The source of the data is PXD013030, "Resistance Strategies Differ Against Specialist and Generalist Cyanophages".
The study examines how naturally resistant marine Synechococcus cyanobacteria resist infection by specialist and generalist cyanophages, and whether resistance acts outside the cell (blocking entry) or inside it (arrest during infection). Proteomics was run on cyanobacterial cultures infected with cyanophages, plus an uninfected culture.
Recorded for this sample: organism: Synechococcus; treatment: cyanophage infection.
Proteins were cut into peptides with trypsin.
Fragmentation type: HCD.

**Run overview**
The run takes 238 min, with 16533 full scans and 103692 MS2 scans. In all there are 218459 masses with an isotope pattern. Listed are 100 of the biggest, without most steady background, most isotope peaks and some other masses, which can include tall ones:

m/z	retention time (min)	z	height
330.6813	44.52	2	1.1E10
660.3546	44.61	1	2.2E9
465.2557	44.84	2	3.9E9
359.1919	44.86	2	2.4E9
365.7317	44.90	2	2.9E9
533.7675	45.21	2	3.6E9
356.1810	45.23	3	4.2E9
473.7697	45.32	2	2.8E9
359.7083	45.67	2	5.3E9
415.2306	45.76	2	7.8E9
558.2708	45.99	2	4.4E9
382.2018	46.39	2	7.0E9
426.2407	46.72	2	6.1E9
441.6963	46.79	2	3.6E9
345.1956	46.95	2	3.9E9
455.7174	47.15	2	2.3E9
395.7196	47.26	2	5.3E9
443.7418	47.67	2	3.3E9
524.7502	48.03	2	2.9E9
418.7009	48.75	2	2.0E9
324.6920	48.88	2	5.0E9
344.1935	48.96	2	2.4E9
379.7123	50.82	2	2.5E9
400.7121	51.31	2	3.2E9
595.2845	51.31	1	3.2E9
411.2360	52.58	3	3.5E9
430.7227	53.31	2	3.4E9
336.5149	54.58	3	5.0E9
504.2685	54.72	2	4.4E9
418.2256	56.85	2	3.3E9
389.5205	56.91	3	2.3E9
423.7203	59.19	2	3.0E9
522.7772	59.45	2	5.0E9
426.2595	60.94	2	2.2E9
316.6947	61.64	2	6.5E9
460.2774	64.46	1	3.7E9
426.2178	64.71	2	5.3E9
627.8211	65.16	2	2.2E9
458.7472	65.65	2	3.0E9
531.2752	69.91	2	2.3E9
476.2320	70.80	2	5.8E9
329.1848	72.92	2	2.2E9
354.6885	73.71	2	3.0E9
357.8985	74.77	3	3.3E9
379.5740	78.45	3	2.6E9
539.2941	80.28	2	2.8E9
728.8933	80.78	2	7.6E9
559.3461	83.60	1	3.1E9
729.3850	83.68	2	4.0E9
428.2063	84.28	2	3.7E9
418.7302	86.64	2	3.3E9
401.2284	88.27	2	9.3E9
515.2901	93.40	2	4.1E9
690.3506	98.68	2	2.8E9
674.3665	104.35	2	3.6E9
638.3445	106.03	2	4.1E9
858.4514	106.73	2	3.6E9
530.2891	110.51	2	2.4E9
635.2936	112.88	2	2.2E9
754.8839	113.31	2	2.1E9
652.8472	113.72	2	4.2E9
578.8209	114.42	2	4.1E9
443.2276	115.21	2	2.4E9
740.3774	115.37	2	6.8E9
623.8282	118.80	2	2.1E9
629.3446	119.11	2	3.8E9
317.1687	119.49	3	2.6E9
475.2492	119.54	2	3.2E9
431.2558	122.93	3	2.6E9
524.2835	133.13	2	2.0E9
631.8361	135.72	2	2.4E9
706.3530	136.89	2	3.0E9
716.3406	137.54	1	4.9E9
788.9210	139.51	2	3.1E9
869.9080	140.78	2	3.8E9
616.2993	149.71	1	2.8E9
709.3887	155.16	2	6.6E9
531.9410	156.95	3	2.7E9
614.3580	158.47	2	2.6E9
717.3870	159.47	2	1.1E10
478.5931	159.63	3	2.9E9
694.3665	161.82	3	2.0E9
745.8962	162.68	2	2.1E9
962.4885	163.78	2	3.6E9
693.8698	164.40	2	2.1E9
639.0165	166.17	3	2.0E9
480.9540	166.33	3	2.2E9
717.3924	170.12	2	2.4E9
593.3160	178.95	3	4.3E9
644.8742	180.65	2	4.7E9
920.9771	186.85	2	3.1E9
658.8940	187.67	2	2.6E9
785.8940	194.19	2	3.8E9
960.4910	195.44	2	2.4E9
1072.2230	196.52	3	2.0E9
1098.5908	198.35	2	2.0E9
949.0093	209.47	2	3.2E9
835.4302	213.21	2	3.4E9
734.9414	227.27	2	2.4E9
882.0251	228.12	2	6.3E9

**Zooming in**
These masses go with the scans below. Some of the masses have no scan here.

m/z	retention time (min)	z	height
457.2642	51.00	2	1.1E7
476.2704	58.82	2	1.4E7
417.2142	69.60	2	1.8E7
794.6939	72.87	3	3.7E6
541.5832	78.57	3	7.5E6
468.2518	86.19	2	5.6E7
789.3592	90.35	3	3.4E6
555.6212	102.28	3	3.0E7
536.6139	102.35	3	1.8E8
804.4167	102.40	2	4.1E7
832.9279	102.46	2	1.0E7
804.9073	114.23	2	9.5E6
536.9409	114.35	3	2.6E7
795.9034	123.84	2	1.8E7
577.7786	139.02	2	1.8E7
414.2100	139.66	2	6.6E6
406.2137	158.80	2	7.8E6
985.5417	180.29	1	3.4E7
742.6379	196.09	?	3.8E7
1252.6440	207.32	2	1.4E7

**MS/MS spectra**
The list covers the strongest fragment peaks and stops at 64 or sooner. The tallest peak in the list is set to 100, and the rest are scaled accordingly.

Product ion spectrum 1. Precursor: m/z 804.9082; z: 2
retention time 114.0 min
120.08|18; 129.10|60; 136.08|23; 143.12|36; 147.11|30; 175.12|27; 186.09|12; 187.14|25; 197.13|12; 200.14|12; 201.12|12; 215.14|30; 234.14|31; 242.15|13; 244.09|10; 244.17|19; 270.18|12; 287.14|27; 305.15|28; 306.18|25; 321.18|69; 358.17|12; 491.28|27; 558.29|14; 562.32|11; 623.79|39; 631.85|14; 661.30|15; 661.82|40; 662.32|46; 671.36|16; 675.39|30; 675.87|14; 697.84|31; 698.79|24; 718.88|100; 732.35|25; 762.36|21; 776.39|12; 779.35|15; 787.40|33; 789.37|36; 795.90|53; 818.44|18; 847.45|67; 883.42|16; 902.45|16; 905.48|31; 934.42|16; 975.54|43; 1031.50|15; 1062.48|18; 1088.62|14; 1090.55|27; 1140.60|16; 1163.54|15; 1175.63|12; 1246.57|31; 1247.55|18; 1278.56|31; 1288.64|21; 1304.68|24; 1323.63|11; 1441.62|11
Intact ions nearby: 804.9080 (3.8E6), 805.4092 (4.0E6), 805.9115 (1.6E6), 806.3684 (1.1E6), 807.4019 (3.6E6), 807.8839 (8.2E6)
Candidate peptides:
1. GN[Deamidated]SSSSLKGDLAGISSK (99%)
Fragment ions:
| m/z | ion |
|---|---|
| 147.11 | y1 |
| 234.14 | y2 |
| 321.18 | y3 |
| 491.28 | y5 |
| 562.32 | y6 |
| 675.39 | y7 |
| 847.45 | y9 |
| 975.54 | y10 |
| 1088.62 | y11 |
| 631.85 | y13^2 |
| 718.88 | y15^2 |
| 776.39 | y16^2 |
| 762.36 | b8 |
| 934.42 | b10 |
| 1288.64 | b14 |
| 129.10 | y1-H2O |
| 795.90 | p-H2O^2 |
| 242.15 | internal LAG |

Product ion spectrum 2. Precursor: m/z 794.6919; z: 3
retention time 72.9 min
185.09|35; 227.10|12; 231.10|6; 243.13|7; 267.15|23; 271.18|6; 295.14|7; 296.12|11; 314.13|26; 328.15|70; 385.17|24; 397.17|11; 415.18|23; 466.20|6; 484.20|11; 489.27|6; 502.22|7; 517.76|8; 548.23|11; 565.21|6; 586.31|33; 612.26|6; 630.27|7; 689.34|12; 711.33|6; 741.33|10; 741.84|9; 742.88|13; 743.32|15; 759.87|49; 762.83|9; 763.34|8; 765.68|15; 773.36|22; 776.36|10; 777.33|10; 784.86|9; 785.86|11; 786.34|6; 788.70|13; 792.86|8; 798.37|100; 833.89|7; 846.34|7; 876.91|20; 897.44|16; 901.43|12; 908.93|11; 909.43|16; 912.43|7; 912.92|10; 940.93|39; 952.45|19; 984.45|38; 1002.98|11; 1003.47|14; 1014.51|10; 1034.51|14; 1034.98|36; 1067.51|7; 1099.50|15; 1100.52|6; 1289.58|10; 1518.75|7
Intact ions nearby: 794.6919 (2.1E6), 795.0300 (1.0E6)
Candidate peptides:
1. SPETSGASM[Oxidation]PQSTAHVPDGEQPR (99%)
Fragment ions:
| m/z | ion |
|---|---|
| 798.37 | y7 |
| 897.44 | y8 |
| 1034.51 | y9 |
| 517.76 | y9^2 |
| 711.33 | y13^2 |
| 1518.75 | y14 |
| 759.87 | y14^2 |
| 876.91 | y16^2 |
| 912.43 | y17^2 |
| 940.93 | y18^2 |
| 984.45 | y19^2 |
| 1034.98 | y20^2 |
| 1099.50 | y21^2 |
| 765.68 | y22^3 |
| 185.09 | b2 |
| 314.13 | b3 |
| 415.18 | b4 |
| 502.22 | b5 |
| 630.27 | b7 |
| 743.32 | b15^2 |
| 792.86 | b16^2 |
| 908.93 | y18-CH4SO^2 |
| 952.45 | y19-CH4SO^2 |
| 1002.98 | y20-CH4SO^2 |
| 296.12 | b3-H2O |
| 397.17 | b4-H2O |
| 484.20 | b5-H2O |
| 612.26 | b7-H2O |
| 846.34 | b9-H2O |
| 773.36 | p-CH4SO^3 |
| 788.70 | p-H2O^3 |
| 227.10 | internal PE |
| 231.10 | internal ET |
| 328.15 | internal PET |
| 909.43 | y18-CH4SO^2 iso1 |
| 912.92 | y17^2 iso1 |

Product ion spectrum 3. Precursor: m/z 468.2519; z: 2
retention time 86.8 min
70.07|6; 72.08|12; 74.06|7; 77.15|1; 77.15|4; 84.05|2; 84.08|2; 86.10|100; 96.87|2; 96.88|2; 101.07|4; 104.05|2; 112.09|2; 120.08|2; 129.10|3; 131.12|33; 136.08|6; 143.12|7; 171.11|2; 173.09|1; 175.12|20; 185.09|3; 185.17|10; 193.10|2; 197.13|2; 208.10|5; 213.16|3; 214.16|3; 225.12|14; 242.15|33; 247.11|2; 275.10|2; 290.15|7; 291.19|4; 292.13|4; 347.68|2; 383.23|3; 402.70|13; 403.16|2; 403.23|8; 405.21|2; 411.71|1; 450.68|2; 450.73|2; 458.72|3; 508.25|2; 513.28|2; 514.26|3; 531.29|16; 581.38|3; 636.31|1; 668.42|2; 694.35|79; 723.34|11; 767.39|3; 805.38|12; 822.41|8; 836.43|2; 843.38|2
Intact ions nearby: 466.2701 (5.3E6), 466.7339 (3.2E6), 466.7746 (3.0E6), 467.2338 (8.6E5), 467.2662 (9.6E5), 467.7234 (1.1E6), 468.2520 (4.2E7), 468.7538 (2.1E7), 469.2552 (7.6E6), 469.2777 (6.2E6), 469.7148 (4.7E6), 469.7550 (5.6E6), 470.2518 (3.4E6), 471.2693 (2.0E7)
Candidate peptides:
1. LQYQIDR (99%)
Fragment ions:
| m/z | ion |
|---|---|
| 175.12 | y1 |
| 290.15 | y2 |
| 403.23 | y3 |
| 531.29 | y4 |
| 694.35 | y5 |
| 347.68 | y5^2 |
| 822.41 | y6 |
| 411.71 | y6^2 |
| 242.15 | b2 |
| 405.21 | b3 |
| 513.28 | y4-H2O |
| 514.26 | y4-NH3 |
| 805.38 | y6-NH3 |
| 402.70 | y6-H2O^2 |
| 225.12 | b2-NH3 |
| 214.16 | a2 |
| 292.13 | internal QY |
| 84.05 | immonium Q-NH3 |
| 86.10 | immonium L/I |
| 101.07 | immonium Q |
| 112.09 | immonium R-NH3 |
| 136.08 | immonium Y |

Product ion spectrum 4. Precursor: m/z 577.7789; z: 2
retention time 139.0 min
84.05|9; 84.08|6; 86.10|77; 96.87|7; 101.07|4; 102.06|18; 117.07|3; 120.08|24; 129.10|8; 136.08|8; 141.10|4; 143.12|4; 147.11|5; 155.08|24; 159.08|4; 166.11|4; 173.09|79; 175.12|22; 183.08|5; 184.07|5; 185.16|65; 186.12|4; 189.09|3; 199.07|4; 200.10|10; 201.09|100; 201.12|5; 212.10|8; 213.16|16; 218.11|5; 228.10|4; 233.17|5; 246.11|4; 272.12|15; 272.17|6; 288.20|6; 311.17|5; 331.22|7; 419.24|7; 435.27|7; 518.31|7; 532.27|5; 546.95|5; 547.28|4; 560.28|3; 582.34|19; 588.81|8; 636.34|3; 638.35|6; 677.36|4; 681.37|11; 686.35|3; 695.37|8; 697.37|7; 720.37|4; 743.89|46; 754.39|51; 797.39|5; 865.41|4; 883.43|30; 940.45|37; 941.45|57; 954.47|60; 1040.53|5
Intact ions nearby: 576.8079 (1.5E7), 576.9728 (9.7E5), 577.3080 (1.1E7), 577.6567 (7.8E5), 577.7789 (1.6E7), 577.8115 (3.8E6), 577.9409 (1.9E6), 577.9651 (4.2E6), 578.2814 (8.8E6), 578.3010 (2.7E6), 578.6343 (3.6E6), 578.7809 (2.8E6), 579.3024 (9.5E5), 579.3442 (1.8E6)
Candidate peptides:
1. AEAEGDFFIR (99%)
Fragment ions:
| m/z | ion |
|---|---|
| 175.12 | y1 |
| 288.20 | y2 |
| 435.27 | y3 |
| 582.34 | y4 |
| 697.37 | y5 |
| 754.39 | y6 |
| 883.43 | y7 |
| 954.47 | y8 |
| 201.09 | b2 |
| 272.12 | b3 |
| 865.41 | y7-H2O |
| 183.08 | b2-H2O |
| 173.09 | a2 |
| 84.05 | immonium E-H2O |
| 86.10 | immonium L/I |
| 102.06 | immonium E |
| 120.08 | immonium F |

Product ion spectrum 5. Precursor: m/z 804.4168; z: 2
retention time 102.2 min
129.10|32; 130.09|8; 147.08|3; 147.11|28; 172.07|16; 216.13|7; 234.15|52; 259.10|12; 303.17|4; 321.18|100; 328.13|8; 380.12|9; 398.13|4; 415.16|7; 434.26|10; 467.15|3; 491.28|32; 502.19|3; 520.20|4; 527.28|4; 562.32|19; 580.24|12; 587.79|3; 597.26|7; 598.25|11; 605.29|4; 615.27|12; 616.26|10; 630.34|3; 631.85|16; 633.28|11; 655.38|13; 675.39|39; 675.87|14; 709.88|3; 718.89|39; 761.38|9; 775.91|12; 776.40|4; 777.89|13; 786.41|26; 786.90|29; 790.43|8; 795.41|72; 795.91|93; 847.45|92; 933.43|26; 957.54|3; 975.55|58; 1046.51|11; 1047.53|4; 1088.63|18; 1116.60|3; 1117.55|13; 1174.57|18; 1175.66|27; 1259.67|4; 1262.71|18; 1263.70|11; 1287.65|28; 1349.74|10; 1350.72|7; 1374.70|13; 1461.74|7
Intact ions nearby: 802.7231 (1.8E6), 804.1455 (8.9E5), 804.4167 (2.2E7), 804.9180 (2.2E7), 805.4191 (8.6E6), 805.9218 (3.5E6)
Against scan 1, the neutral mass is about 0.98 Da lighter. The peaks in common include that scan's y5, y6, y7, y9, y10, y11, y13^2 and y15^2. Moved by the same mass, divided by the ion's charge: that scan's b8 to 761.38, b10 to 933.43, b14 to 1287.65, y16^2 to 775.91.
Candidate peptides:
1. GNSSSSLKGDLAGISSK (99%)
Fragment ions:
| m/z | ion |
|---|---|
| 147.11 | y1 |
| 234.15 | y2 |
| 321.18 | y3 |
| 434.26 | y4 |
| 491.28 | y5 |
| 562.32 | y6 |
| 675.39 | y7 |
| 790.43 | y8 |
| 847.45 | y9 |
| 975.55 | y10 |
| 1088.63 | y11 |
| 1175.66 | y12 |
| 1262.71 | y13 |
| 631.85 | y13^2 |
| 1349.74 | y14 |
| 718.89 | y15^2 |
| 775.91 | y16^2 |
| 172.07 | b2 |
| 259.10 | b3 |
| 520.20 | b6 |
| 633.28 | b7 |
| 761.38 | b8 |
| 933.43 | b10 |
| 1046.51 | b11 |
| 1117.55 | b12 |
| 1174.57 | b13 |
| 587.79 | b13^2 |
| 1287.65 | b14 |
| 1374.70 | b15 |
| 1461.74 | b16 |
| 129.10 | y1-H2O |
| 130.09 | y1-NH3 |
| 216.13 | y2-H2O |
| 303.17 | y3-H2O |
| 957.54 | y10-H2O |
| 709.88 | y15-H2O^2 |
| 328.13 | b4-H2O |
| 415.16 | b5-H2O |
| 502.19 | b6-H2O |
| 615.27 | b7-H2O |
| 616.26 | b7-NH3 |
| 605.29 | a7 |
| 795.41 | p-H2O^2 |
| 795.91 | p-NH3^2 |

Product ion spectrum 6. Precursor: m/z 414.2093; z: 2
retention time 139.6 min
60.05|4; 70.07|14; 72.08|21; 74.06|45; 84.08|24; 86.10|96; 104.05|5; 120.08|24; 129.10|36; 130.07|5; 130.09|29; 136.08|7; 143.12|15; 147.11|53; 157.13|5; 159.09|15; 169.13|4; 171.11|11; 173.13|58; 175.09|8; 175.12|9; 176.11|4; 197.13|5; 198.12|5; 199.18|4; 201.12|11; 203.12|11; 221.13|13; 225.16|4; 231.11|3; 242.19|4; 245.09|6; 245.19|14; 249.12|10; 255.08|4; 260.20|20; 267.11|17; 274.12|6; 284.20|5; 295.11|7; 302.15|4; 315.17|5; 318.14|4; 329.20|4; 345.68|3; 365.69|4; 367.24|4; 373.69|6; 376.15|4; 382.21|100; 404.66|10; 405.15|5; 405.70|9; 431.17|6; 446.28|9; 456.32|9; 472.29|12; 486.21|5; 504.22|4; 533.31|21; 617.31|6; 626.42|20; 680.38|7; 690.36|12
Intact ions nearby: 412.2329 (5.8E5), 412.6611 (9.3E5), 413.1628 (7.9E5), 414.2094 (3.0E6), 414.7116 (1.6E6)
Candidate peptides:
1. M[Oxidation]FSSALR (95%)
Fragment ions:
| m/z | ion |
|---|---|
| 175.12 | y1 |
| 446.28 | y4 |
| 533.31 | y5 |
| 680.38 | y6 |
| 295.11 | b2 |
| 231.11 | b2-CH4SO |
| 318.14 | b3-CH4SO |
| 267.11 | a2 |
| 382.21 | p-CH4SO^2 |
| 405.70 | p-NH3^2 |
| 60.05 | immonium S |
| 86.10 | immonium L/I |
| 104.05 | immonium M |
| 120.08 | immonium F |

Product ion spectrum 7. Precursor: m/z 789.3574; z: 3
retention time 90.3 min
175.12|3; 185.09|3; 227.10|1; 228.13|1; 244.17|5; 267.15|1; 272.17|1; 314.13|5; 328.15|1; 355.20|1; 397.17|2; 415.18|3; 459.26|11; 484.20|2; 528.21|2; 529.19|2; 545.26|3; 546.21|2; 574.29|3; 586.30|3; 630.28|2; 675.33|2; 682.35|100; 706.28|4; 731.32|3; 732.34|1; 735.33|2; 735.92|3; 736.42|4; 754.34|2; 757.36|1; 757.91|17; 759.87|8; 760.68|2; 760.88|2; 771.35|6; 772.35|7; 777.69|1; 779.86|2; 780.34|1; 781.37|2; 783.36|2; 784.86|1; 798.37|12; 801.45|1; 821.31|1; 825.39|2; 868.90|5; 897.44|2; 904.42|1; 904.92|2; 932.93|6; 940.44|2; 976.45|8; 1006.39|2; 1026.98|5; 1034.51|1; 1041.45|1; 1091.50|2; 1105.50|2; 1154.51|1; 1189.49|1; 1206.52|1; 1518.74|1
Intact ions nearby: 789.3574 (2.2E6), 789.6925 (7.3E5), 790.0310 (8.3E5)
Compared with scan 2, this peptide measures about 16.00 Da lighter. Shared peaks include that scan's b2, b3, b4, y7, y8, y9, y14 and y14^2. Moved by the same mass, divided by the ion's charge: scan 2's b15^2 to 735.33, b16^2 to 784.86, y16^2 to 868.90, y17^2 to 904.42, y18^2 to 932.93.
Candidate peptides:
1. SPETSGASMPQSTAHVPDGEQPR (90%)
Fragment ions:
| m/z | ion |
|---|---|
| 175.12 | y1 |
| 272.17 | y2 |
| 586.30 | y5 |
| 798.37 | y7 |
| 897.44 | y8 |
| 1034.51 | y9 |
| 1518.74 | y14 |
| 759.87 | y14^2 |
| 825.39 | y15^2 |
| 868.90 | y16^2 |
| 904.42 | y17^2 |
| 932.93 | y18^2 |
| 976.45 | y19^2 |
| 1026.98 | y20^2 |
| 1091.50 | y21^2 |
| 185.09 | b2 |
| 314.13 | b3 |
| 415.18 | b4 |
| 735.33 | b15^2 |
| 784.86 | b16^2 |
| 397.17 | b4-H2O |
| 484.20 | b5-H2O |
| 783.36 | p-H2O^3 |
| 328.15 | internal PET |
| 904.92 | y17^2 iso1 |

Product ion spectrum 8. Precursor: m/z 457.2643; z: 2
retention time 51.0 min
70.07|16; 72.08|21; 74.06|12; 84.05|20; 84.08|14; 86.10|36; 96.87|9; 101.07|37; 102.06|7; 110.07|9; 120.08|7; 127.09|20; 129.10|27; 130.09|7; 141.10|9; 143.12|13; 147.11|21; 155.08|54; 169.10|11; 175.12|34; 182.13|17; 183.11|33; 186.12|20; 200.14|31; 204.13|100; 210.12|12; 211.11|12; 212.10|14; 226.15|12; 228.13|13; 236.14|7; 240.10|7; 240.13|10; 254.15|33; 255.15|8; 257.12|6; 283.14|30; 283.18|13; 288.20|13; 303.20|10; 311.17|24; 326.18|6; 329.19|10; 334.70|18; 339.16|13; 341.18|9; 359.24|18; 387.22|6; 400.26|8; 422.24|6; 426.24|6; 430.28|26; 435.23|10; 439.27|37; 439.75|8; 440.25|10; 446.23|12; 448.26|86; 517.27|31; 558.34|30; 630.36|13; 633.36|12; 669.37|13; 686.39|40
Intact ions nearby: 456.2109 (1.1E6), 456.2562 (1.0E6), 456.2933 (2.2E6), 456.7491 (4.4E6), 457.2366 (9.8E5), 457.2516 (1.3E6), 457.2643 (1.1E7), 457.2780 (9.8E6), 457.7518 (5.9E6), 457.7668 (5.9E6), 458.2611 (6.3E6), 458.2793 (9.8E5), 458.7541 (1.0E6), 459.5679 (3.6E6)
Candidate peptides:
1. QVQQAAIR (99%)
Fragment ions:
| m/z | ion |
|---|---|
| 175.12 | y1 |
| 288.20 | y2 |
| 359.24 | y3 |
| 430.28 | y4 |
| 558.34 | y5 |
| 686.39 | y6 |
| 228.13 | b2 |
| 669.37 | y6-NH3 |
| 210.12 | b2-H2O |
| 211.11 | b2-NH3 |
| 339.16 | b3-NH3 |
| 101.07 | a1 |
| 200.14 | a2 |
| 448.26 | p-H2O^2 |
| 72.08 | immonium V |
| 84.05 | immonium Q-NH3 |
| 86.10 | immonium L/I |

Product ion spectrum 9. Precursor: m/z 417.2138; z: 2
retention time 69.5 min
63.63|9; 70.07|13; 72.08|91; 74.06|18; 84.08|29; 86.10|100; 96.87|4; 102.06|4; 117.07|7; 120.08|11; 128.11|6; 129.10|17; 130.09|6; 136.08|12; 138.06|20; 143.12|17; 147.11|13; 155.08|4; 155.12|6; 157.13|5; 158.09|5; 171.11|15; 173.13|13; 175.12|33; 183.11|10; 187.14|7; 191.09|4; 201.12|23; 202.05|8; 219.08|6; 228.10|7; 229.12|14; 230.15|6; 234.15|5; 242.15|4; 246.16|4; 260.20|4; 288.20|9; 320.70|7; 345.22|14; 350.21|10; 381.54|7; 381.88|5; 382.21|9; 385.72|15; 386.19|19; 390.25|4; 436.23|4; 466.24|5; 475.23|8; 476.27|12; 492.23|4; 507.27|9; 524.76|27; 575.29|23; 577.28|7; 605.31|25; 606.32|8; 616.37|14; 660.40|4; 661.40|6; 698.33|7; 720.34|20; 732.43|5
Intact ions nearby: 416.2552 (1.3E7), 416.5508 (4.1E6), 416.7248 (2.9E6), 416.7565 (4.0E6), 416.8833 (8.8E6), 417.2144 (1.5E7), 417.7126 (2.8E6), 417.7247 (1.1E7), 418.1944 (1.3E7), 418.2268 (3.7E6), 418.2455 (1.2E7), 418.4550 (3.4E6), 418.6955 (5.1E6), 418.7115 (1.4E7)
Candidate peptides:
1. LDEMVAR (99%)
Fragment ions:
| m/z | ion |
|---|---|
| 175.12 | y1 |
| 246.16 | y2 |
| 345.22 | y3 |
| 476.27 | y4 |
| 605.31 | y5 |
| 720.34 | y6 |
| 229.12 | b2 |
| 158.09 | y1-NH3 |
| 201.12 | a2 |
| 143.12 | internal VA-CO |
| 171.11 | internal VA |
| 72.08 | immonium V |
| 86.10 | immonium L/I |
| 102.06 | immonium E |

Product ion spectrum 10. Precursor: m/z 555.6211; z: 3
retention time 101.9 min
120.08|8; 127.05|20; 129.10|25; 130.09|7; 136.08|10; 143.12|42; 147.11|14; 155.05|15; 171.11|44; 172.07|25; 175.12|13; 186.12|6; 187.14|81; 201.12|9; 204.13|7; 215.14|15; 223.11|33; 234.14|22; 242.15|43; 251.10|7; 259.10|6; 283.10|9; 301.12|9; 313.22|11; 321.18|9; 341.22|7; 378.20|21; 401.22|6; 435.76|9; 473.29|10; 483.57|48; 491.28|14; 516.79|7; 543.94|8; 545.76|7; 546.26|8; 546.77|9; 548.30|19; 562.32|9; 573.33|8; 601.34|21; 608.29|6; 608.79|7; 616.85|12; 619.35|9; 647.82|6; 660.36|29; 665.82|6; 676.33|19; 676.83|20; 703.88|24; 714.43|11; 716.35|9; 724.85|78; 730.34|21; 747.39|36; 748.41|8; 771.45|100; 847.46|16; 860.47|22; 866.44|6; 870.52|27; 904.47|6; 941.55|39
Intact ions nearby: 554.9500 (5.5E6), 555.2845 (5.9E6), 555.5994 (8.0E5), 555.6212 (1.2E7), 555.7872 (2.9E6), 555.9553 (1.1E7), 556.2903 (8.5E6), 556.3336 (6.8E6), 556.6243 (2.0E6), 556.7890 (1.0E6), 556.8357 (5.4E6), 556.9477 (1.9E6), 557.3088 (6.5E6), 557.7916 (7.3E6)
Candidate peptides:
1. GNSSSSLK[Carbamidomethyl]GDLAGISSK (35%)
2. GNSSSSLKGD[Carbamidomethyl]LAGISSK (25%)
3. something else (40%)
Fragment ions for the first candidate:
| m/z | ion |
|---|---|
| 147.11 | y1 |
| 234.14 | y2 |
| 321.18 | y3 |
| 491.28 | y5 |
| 562.32 | y6 |
| 847.46 | y9 |
| 516.79 | y10^2 |
| 573.33 | y11^2 |
| 616.85 | y12^2 |
| 660.36 | y13^2 |
| 703.88 | y14^2 |
| 747.39 | y15^2 |
| 172.07 | b2 |
| 259.10 | b3 |
| 716.35 | b15^2 |
| 129.10 | y1-H2O |
| 130.09 | y1-NH3 |
| 155.05 | b2-NH3 |
| 242.15 | internal LAG |

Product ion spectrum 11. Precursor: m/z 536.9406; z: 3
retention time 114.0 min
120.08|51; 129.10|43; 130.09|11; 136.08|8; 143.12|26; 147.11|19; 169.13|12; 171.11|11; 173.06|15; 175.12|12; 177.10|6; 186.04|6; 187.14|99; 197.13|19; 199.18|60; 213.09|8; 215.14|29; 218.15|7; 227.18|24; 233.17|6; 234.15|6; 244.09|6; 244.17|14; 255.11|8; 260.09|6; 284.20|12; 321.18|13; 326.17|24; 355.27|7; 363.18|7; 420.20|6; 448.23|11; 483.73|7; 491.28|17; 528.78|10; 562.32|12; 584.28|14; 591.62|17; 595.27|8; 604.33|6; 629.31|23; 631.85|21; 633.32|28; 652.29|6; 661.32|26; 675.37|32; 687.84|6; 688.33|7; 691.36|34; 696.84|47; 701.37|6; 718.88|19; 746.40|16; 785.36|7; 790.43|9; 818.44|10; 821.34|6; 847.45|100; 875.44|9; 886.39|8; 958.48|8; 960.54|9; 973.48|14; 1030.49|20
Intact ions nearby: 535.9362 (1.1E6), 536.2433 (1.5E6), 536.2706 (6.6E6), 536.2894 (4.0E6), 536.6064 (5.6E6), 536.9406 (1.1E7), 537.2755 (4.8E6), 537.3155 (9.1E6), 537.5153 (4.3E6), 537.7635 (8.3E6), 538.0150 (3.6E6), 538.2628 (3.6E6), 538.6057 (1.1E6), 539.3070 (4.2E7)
Same neutral mass as scan 1, at another charge and at about the same time. Shared peaks include that scan's y1, y2, y3, y5, y6, y9, y13^2 and y15^2.
Candidate peptides:
1. GN[Deamidated]SSSSLKGDLAGISSK (98%)
Fragment ions:
| m/z | ion |
|---|---|
| 147.11 | y1 |
| 234.15 | y2 |
| 321.18 | y3 |
| 491.28 | y5 |
| 562.32 | y6 |
| 790.43 | y8 |
| 847.45 | y9 |
| 631.85 | y13^2 |
| 675.37 | y14^2 |
| 718.88 | y15^2 |
| 173.06 | b2 |
| 260.09 | b3 |
| 129.10 | y1-H2O |
| 130.09 | y1-NH3 |

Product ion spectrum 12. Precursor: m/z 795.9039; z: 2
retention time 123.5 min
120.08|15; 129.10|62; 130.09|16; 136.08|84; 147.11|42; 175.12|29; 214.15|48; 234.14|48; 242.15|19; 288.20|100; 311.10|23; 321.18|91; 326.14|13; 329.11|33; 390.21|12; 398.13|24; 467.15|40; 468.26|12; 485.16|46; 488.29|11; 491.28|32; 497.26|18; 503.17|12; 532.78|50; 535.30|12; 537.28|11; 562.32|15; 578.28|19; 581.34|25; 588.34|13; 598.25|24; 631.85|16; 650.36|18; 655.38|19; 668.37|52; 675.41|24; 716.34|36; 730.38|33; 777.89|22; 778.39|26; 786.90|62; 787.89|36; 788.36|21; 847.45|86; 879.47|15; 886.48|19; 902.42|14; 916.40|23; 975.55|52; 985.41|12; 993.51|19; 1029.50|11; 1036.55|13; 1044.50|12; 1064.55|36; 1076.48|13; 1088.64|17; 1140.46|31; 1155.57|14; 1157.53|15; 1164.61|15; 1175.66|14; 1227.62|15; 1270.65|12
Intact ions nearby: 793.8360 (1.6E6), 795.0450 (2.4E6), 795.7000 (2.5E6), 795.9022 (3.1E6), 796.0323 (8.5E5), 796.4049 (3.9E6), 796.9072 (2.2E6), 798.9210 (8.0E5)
Against scan 5, this peptide measures about 17.03 Da lighter. Recurring here: scan 5's y3, y5, y6, y9, y10, y11, y12 and y13^2. Shifted by that mass: that scan's b6 to 503.17, b10 to 916.40.
Candidate peptides:
1. GN[Ammonia-loss]SSSSLKGDLAGISSK (70%)
2. something else (30%)
Fragment ions:
| m/z | ion |
|---|---|
| 147.11 | y1 |
| 234.14 | y2 |
| 321.18 | y3 |
| 491.28 | y5 |
| 562.32 | y6 |
| 675.41 | y7 |
| 847.45 | y9 |
| 975.55 | y10 |
| 1088.64 | y11 |
| 1175.66 | y12 |
| 631.85 | y13^2 |
| 329.11 | b4 |
| 503.17 | b6 |
| 916.40 | b10 |
| 129.10 | y1-H2O |
| 130.09 | y1-NH3 |
| 311.10 | b4-H2O |
| 398.13 | b5-H2O |
| 485.16 | b6-H2O |
| 598.25 | b7-H2O |
| 786.90 | p-H2O^2 |
| 242.15 | internal LAG |

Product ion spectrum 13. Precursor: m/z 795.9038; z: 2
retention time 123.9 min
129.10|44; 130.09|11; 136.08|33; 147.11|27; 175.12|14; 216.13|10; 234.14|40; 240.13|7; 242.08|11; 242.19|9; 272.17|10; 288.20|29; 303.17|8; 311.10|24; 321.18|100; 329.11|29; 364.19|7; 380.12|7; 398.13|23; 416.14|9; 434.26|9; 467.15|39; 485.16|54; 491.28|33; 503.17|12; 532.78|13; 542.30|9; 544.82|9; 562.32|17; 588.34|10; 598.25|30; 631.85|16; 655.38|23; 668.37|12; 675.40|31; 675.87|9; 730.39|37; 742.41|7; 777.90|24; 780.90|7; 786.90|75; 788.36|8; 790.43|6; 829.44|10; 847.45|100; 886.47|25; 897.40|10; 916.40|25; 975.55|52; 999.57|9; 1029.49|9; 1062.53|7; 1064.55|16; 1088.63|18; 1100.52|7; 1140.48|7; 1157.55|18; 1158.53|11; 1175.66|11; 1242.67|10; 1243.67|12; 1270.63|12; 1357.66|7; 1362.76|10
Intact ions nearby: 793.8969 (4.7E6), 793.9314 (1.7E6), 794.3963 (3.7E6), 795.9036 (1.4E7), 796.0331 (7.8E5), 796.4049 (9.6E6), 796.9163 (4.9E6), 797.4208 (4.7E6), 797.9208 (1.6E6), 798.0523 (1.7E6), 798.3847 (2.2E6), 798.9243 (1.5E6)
Compared with scan 5, the neutral mass is about 17.03 Da lighter. The peaks in common include scan 5's y6, y7, y8, y9, y10, y11, y12 and y13^2. Shifted by that mass: scan 5's b3 to 242.08, b6 to 503.17, b10 to 916.40, b11 to 1029.49, b12 to 1100.52.
Candidate peptides:
1. GN[Ammonia-loss]SSSSLKGDLAGISSK (70%)
2. something else (30%)
Fragment ions:
| m/z | ion |
|---|---|
| 147.11 | y1 |
| 234.14 | y2 |
| 321.18 | y3 |
| 434.26 | y4 |
| 491.28 | y5 |
| 562.32 | y6 |
| 675.40 | y7 |
| 790.43 | y8 |
| 847.45 | y9 |
| 975.55 | y10 |
| 1088.63 | y11 |
| 544.82 | y11^2 |
| 1175.66 | y12 |
| 631.85 | y13^2 |
| 242.08 | b3 |
| 329.11 | b4 |
| 416.14 | b5 |
| 503.17 | b6 |
| 916.40 | b10 |
| 1029.49 | b11 |
| 1100.52 | b12 |
| 1157.55 | b13 |
| 1270.63 | b14 |
| 1357.66 | b15 |
| 129.10 | y1-H2O |
| 130.09 | y1-NH3 |
| 216.13 | y2-H2O |
| 303.17 | y3-H2O |
| 829.44 | y9-H2O |
| 311.10 | b4-H2O |
| 398.13 | b5-H2O |
| 485.16 | b6-H2O |
| 598.25 | b7-H2O |
| 786.90 | p-H2O^2 |
| 242.19 | internal LK |

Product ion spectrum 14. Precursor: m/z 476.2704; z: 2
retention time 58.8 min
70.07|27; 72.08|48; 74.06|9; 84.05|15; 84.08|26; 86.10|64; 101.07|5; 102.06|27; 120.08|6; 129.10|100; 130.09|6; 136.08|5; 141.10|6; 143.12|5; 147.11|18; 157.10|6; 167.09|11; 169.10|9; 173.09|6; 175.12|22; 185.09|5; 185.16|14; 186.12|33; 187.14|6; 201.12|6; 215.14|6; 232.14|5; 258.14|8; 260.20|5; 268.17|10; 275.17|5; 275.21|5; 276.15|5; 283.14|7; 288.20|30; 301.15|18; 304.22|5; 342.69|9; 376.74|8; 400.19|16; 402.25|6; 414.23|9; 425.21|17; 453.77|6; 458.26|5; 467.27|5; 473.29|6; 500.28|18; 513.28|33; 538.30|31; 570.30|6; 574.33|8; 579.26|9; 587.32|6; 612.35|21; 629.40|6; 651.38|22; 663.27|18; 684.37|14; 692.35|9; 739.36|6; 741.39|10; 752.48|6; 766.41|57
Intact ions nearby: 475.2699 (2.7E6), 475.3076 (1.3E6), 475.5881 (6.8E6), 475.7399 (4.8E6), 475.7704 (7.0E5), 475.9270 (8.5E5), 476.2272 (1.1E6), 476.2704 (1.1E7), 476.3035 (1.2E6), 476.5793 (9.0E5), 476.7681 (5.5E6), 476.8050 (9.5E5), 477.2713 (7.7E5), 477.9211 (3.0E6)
Candidate peptides:
1. GKDIIYSR (90%)
Fragment ions:
| m/z | ion |
|---|---|
| 175.12 | y1 |
| 425.21 | y3 |
| 538.30 | y4 |
| 651.38 | y5 |
| 766.41 | y6 |
| 186.12 | b2 |
| 301.15 | b3 |
| 414.23 | b4 |
| 169.10 | b2-NH3 |
| 283.14 | b3-H2O |
| 84.08 | immonium K-NH3 |
| 86.10 | immonium L/I |
| 136.08 | immonium Y |
Another precursor seems to contribute: RQDLVEPSPQQK (3+, m/z 475.59): y1 147.11, y2 275.17, b3 400.19, y4 500.28, b4 513.28, y5 587.32, b5 612.35, y6 684.37, b6 741.39

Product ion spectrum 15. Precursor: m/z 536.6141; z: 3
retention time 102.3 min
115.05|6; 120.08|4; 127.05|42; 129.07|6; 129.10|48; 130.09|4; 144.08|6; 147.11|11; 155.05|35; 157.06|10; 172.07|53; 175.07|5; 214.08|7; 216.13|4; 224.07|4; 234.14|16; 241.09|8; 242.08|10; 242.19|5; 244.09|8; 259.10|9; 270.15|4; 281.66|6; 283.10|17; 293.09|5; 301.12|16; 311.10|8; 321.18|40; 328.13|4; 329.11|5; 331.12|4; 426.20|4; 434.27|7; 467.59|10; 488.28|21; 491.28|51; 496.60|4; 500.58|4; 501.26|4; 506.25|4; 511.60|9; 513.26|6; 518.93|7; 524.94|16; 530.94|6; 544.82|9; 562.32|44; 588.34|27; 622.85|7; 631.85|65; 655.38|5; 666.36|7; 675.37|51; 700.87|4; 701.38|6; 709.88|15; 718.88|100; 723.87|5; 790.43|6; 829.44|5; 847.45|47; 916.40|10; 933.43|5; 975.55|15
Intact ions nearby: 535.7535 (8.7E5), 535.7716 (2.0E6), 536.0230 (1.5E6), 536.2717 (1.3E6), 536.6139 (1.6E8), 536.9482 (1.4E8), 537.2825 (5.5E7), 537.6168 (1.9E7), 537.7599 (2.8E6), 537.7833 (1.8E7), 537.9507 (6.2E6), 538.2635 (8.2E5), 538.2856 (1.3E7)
The same neutral mass as scan 5, in a different charge state and at about the same time. The peaks in common include that scan's y3, y5, y6, y8, y9, y10, y13^2 and y15^2.
Candidate peptides:
1. GNSSSSLKGDLAGISSK (99%)
Fragment ions:
| m/z | ion |
|---|---|
| 147.11 | y1 |
| 234.14 | y2 |
| 321.18 | y3 |
| 491.28 | y5 |
| 562.32 | y6 |
| 281.66 | y6^2 |
| 790.43 | y8 |
| 847.45 | y9 |
| 975.55 | y10 |
| 488.28 | y10^2 |
| 544.82 | y11^2 |
| 588.34 | y12^2 |
| 631.85 | y13^2 |
| 675.37 | y14^2 |
| 718.88 | y15^2 |
| 172.07 | b2 |
| 259.10 | b3 |
| 933.43 | b10 |
| 129.10 | y1-H2O |
| 130.09 | y1-NH3 |
| 216.13 | y2-H2O |
| 829.44 | y9-H2O |
| 622.85 | y13-H2O^2 |
| 666.36 | y14-H2O^2 |
| 709.88 | y15-H2O^2 |
| 155.05 | b2-NH3 |
| 241.09 | b3-H2O |
| 242.08 | b3-NH3 |
| 328.13 | b4-H2O |
| 329.11 | b4-NH3 |
| 916.40 | b10-NH3 |
| 144.08 | a2 |
| 530.94 | p-NH3^3 |
| 129.07 | internal AG |
| 157.06 | internal SS-H2O |
| 175.07 | internal SS |
| 242.19 | internal LK |

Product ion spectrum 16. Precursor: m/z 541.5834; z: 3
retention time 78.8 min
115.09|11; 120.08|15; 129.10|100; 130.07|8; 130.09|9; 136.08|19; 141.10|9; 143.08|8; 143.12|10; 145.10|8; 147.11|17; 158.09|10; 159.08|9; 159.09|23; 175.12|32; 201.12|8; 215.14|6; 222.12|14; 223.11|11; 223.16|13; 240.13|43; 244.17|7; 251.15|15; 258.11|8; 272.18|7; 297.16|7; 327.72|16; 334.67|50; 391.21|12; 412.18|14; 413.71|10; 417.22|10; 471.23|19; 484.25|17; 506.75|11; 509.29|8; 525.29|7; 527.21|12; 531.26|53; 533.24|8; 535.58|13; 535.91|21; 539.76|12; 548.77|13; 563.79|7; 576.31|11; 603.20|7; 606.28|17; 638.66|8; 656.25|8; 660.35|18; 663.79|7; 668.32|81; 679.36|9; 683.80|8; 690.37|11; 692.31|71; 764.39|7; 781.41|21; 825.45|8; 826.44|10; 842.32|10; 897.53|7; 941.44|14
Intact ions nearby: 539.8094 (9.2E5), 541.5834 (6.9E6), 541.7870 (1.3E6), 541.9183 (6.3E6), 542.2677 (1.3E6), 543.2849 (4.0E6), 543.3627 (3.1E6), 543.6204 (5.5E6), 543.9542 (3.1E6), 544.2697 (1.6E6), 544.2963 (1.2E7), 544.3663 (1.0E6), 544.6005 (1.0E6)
Candidate peptides:
1. [Gln->pyro-Glu]-QKGDDEWIHNNQR (99%)
Fragment ions:
| m/z | ion |
|---|---|
| 175.12 | y1 |
| 417.22 | y3 |
| 531.26 | y4 |
| 668.32 | y5 |
| 334.67 | y5^2 |
| 781.41 | y6 |
| 391.21 | y6^2 |
| 484.25 | y7^2 |
| 548.77 | y8^2 |
| 606.28 | y9^2 |
| 663.79 | y10^2 |
| 692.31 | y11^2 |
| 240.13 | b2 |
| 297.16 | b3 |
| 412.18 | b4 |
| 527.21 | b5 |
| 656.25 | b6 |
| 158.09 | y1-NH3 |
| 539.76 | y8-H2O^2 |
| 222.12 | b2-H2O |
| 223.11 | b2-NH3 |
| 535.58 | p-H2O^3 |
| 535.91 | p-NH3^3 |
| 223.16 | internal IH-CO |
| 251.15 | internal IH |
| 159.09 | immonium W |

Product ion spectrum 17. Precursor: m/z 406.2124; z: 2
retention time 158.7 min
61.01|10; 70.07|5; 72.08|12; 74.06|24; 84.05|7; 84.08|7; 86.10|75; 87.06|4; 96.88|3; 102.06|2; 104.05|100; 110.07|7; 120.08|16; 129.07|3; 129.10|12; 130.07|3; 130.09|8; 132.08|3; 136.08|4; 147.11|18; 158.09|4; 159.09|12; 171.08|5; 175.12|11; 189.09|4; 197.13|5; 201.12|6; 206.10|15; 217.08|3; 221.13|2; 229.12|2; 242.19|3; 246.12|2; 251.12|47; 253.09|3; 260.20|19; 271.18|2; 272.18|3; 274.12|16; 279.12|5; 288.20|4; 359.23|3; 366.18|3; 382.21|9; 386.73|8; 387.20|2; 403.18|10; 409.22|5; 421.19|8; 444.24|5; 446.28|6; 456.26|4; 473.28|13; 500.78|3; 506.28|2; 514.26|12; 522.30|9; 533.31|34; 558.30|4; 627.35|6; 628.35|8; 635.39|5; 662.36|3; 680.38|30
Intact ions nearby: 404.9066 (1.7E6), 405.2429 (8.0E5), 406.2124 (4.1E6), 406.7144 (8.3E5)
Against scan 6, this peptide measures about 15.99 Da lighter. The peaks in common include scan 6's y1, y4, y5 and y6. Shifted by that mass: that scan's b2 to 279.12.
Candidate peptides:
1. MFSSALR (99%)
Fragment ions:
| m/z | ion |
|---|---|
| 175.12 | y1 |
| 288.20 | y2 |
| 359.23 | y3 |
| 446.28 | y4 |
| 533.31 | y5 |
| 680.38 | y6 |
| 279.12 | b2 |
| 158.09 | y1-NH3 |
| 271.18 | y2-NH3 |
| 662.36 | y6-H2O |
| 251.12 | a2 |
| 86.10 | immonium L/I |
| 104.05 | immonium M |
| 120.08 | immonium F |

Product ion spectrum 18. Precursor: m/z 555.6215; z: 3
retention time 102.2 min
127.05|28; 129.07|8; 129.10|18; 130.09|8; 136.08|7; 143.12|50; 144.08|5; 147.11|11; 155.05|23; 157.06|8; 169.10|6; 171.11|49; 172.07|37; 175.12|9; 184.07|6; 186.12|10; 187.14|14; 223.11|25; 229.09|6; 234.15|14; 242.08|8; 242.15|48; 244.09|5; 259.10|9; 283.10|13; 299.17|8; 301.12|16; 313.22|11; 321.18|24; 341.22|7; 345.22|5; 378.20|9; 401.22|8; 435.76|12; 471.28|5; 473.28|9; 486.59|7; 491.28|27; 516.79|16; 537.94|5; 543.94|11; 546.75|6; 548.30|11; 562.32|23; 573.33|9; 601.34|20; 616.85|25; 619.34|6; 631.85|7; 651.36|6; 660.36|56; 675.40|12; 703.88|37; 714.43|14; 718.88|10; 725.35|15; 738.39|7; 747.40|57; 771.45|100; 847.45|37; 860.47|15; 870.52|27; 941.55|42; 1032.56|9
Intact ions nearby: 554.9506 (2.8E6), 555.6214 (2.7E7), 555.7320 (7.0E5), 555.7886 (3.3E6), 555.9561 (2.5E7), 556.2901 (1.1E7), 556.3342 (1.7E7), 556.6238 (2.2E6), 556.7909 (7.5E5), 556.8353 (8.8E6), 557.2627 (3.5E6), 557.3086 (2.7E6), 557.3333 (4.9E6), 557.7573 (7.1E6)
Compared with scan 15, the neutral mass is about 57.02 Da heavier. The peaks in common include scan 15's b2, b3, y1, y2, y3, y5, y6 and y9. Shifted by that mass, divided by the ion's charge: that scan's y10^2 to 516.79, y11^2 to 573.33, y12^2 to 616.85, y13^2 to 660.36, y14^2 to 703.88.
Candidate peptides:
1. GNSSSSLK[Carbamidomethyl]GDLAGISSK (75%)
2. something else (25%)
Fragment ions:
| m/z | ion |
|---|---|
| 147.11 | y1 |
| 234.15 | y2 |
| 321.18 | y3 |
| 491.28 | y5 |
| 562.32 | y6 |
| 675.40 | y7 |
| 847.45 | y9 |
| 516.79 | y10^2 |
| 573.33 | y11^2 |
| 616.85 | y12^2 |
| 660.36 | y13^2 |
| 703.88 | y14^2 |
| 747.40 | y15^2 |
| 172.07 | b2 |
| 259.10 | b3 |
| 129.10 | y1-H2O |
| 130.09 | y1-NH3 |
| 651.36 | y13-H2O^2 |
| 738.39 | y15-H2O^2 |
| 155.05 | b2-NH3 |
| 242.08 | b3-NH3 |
| 144.08 | a2 |
| 242.15 | internal LAG |

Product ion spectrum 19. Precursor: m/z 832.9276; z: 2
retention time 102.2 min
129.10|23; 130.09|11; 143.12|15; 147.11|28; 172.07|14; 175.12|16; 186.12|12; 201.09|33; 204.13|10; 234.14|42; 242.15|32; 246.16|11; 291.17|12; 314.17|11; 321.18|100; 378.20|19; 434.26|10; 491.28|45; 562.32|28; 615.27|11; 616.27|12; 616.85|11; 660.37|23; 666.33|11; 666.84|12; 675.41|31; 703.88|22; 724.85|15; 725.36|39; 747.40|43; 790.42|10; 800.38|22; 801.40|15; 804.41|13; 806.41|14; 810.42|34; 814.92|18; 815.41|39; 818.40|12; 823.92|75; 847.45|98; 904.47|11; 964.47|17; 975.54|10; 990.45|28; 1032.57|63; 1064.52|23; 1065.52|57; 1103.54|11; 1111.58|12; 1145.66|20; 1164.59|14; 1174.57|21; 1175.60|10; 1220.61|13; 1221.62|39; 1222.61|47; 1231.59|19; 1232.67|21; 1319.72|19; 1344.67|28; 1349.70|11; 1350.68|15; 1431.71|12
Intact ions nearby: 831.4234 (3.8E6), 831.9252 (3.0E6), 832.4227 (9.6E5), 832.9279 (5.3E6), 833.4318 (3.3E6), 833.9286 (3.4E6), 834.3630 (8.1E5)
Relative to scan 15, the neutral mass is about 57.02 Da heavier. Recurring here: that scan's b2, y1, y2, y3, y5, y6, y8 and y9. Shifted by that mass, divided by the ion's charge: that scan's b10 to 990.45, y10 to 1032.57, y12^2 to 616.85, y13^2 to 660.37, y14^2 to 703.88.
Candidate peptides:
1. GNSSSSLK[Carbamidomethyl]GDLAGISSK (70%)
2. something else (30%)
Fragment ions:
| m/z | ion |
|---|---|
| 147.11 | y1 |
| 234.14 | y2 |
| 321.18 | y3 |
| 434.26 | y4 |
| 491.28 | y5 |
| 562.32 | y6 |
| 675.41 | y7 |
| 790.42 | y8 |
| 847.45 | y9 |
| 1032.57 | y10 |
| 1145.66 | y11 |
| 1232.67 | y12 |
| 616.85 | y12^2 |
| 1319.72 | y13 |
| 660.37 | y13^2 |
| 703.88 | y14^2 |
| 747.40 | y15^2 |
| 804.41 | y16^2 |
| 172.07 | b2 |
| 818.40 | b8 |
| 990.45 | b10 |
| 1103.54 | b11 |
| 1174.57 | b12 |
| 1231.59 | b13 |
| 1344.67 | b14 |
| 1431.71 | b15 |
| 129.10 | y1-H2O |
| 130.09 | y1-NH3 |
| 615.27 | b7-H2O |
| 800.38 | b8-H2O |
| 823.92 | p-H2O^2 |
| 242.15 | internal LAG |

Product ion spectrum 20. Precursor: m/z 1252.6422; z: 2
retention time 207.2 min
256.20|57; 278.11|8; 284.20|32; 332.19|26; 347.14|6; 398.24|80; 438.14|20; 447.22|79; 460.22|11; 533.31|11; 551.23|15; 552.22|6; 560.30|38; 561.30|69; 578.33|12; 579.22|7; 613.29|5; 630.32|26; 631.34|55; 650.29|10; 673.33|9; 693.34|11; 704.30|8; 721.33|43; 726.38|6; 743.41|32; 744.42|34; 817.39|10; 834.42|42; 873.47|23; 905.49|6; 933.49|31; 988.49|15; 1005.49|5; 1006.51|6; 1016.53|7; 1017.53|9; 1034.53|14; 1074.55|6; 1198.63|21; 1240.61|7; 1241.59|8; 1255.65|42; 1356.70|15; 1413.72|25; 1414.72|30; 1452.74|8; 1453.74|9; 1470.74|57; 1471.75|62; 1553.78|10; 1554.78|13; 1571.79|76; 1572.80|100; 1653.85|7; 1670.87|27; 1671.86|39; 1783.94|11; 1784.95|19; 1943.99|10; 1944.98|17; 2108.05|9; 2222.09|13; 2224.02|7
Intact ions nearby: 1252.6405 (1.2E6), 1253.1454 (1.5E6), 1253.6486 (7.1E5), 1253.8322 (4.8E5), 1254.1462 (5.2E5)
Candidate peptides: unassigned

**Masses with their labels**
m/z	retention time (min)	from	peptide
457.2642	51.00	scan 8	QVQQAAIR
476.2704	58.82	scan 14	GKDIIYSR
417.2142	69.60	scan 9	LDEMVAR
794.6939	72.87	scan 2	SPETSGASM[Oxidation]PQSTAHVPDGEQPR
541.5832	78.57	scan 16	[Gln->pyro-Glu]-QKGDDEWIHNNQR
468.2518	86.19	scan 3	LQYQIDR
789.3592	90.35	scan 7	SPETSGASMPQSTAHVPDGEQPR
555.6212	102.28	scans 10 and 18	GNSSSSLK[Carbamidomethyl]GDLAGISSK (uncertain)
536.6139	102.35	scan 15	GNSSSSLKGDLAGISSK
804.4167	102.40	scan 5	GNSSSSLKGDLAGISSK
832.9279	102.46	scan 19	GNSSSSLK[Carbamidomethyl]GDLAGISSK (uncertain)
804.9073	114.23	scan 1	GN[Deamidated]SSSSLKGDLAGISSK
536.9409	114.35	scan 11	GN[Deamidated]SSSSLKGDLAGISSK
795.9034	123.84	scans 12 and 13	GN[Ammonia-loss]SSSSLKGDLAGISSK (uncertain)
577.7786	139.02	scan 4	AEAEGDFFIR
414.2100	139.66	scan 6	M[Oxidation]FSSALR
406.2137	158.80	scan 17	MFSSALR
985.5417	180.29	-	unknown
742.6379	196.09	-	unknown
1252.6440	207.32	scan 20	unknown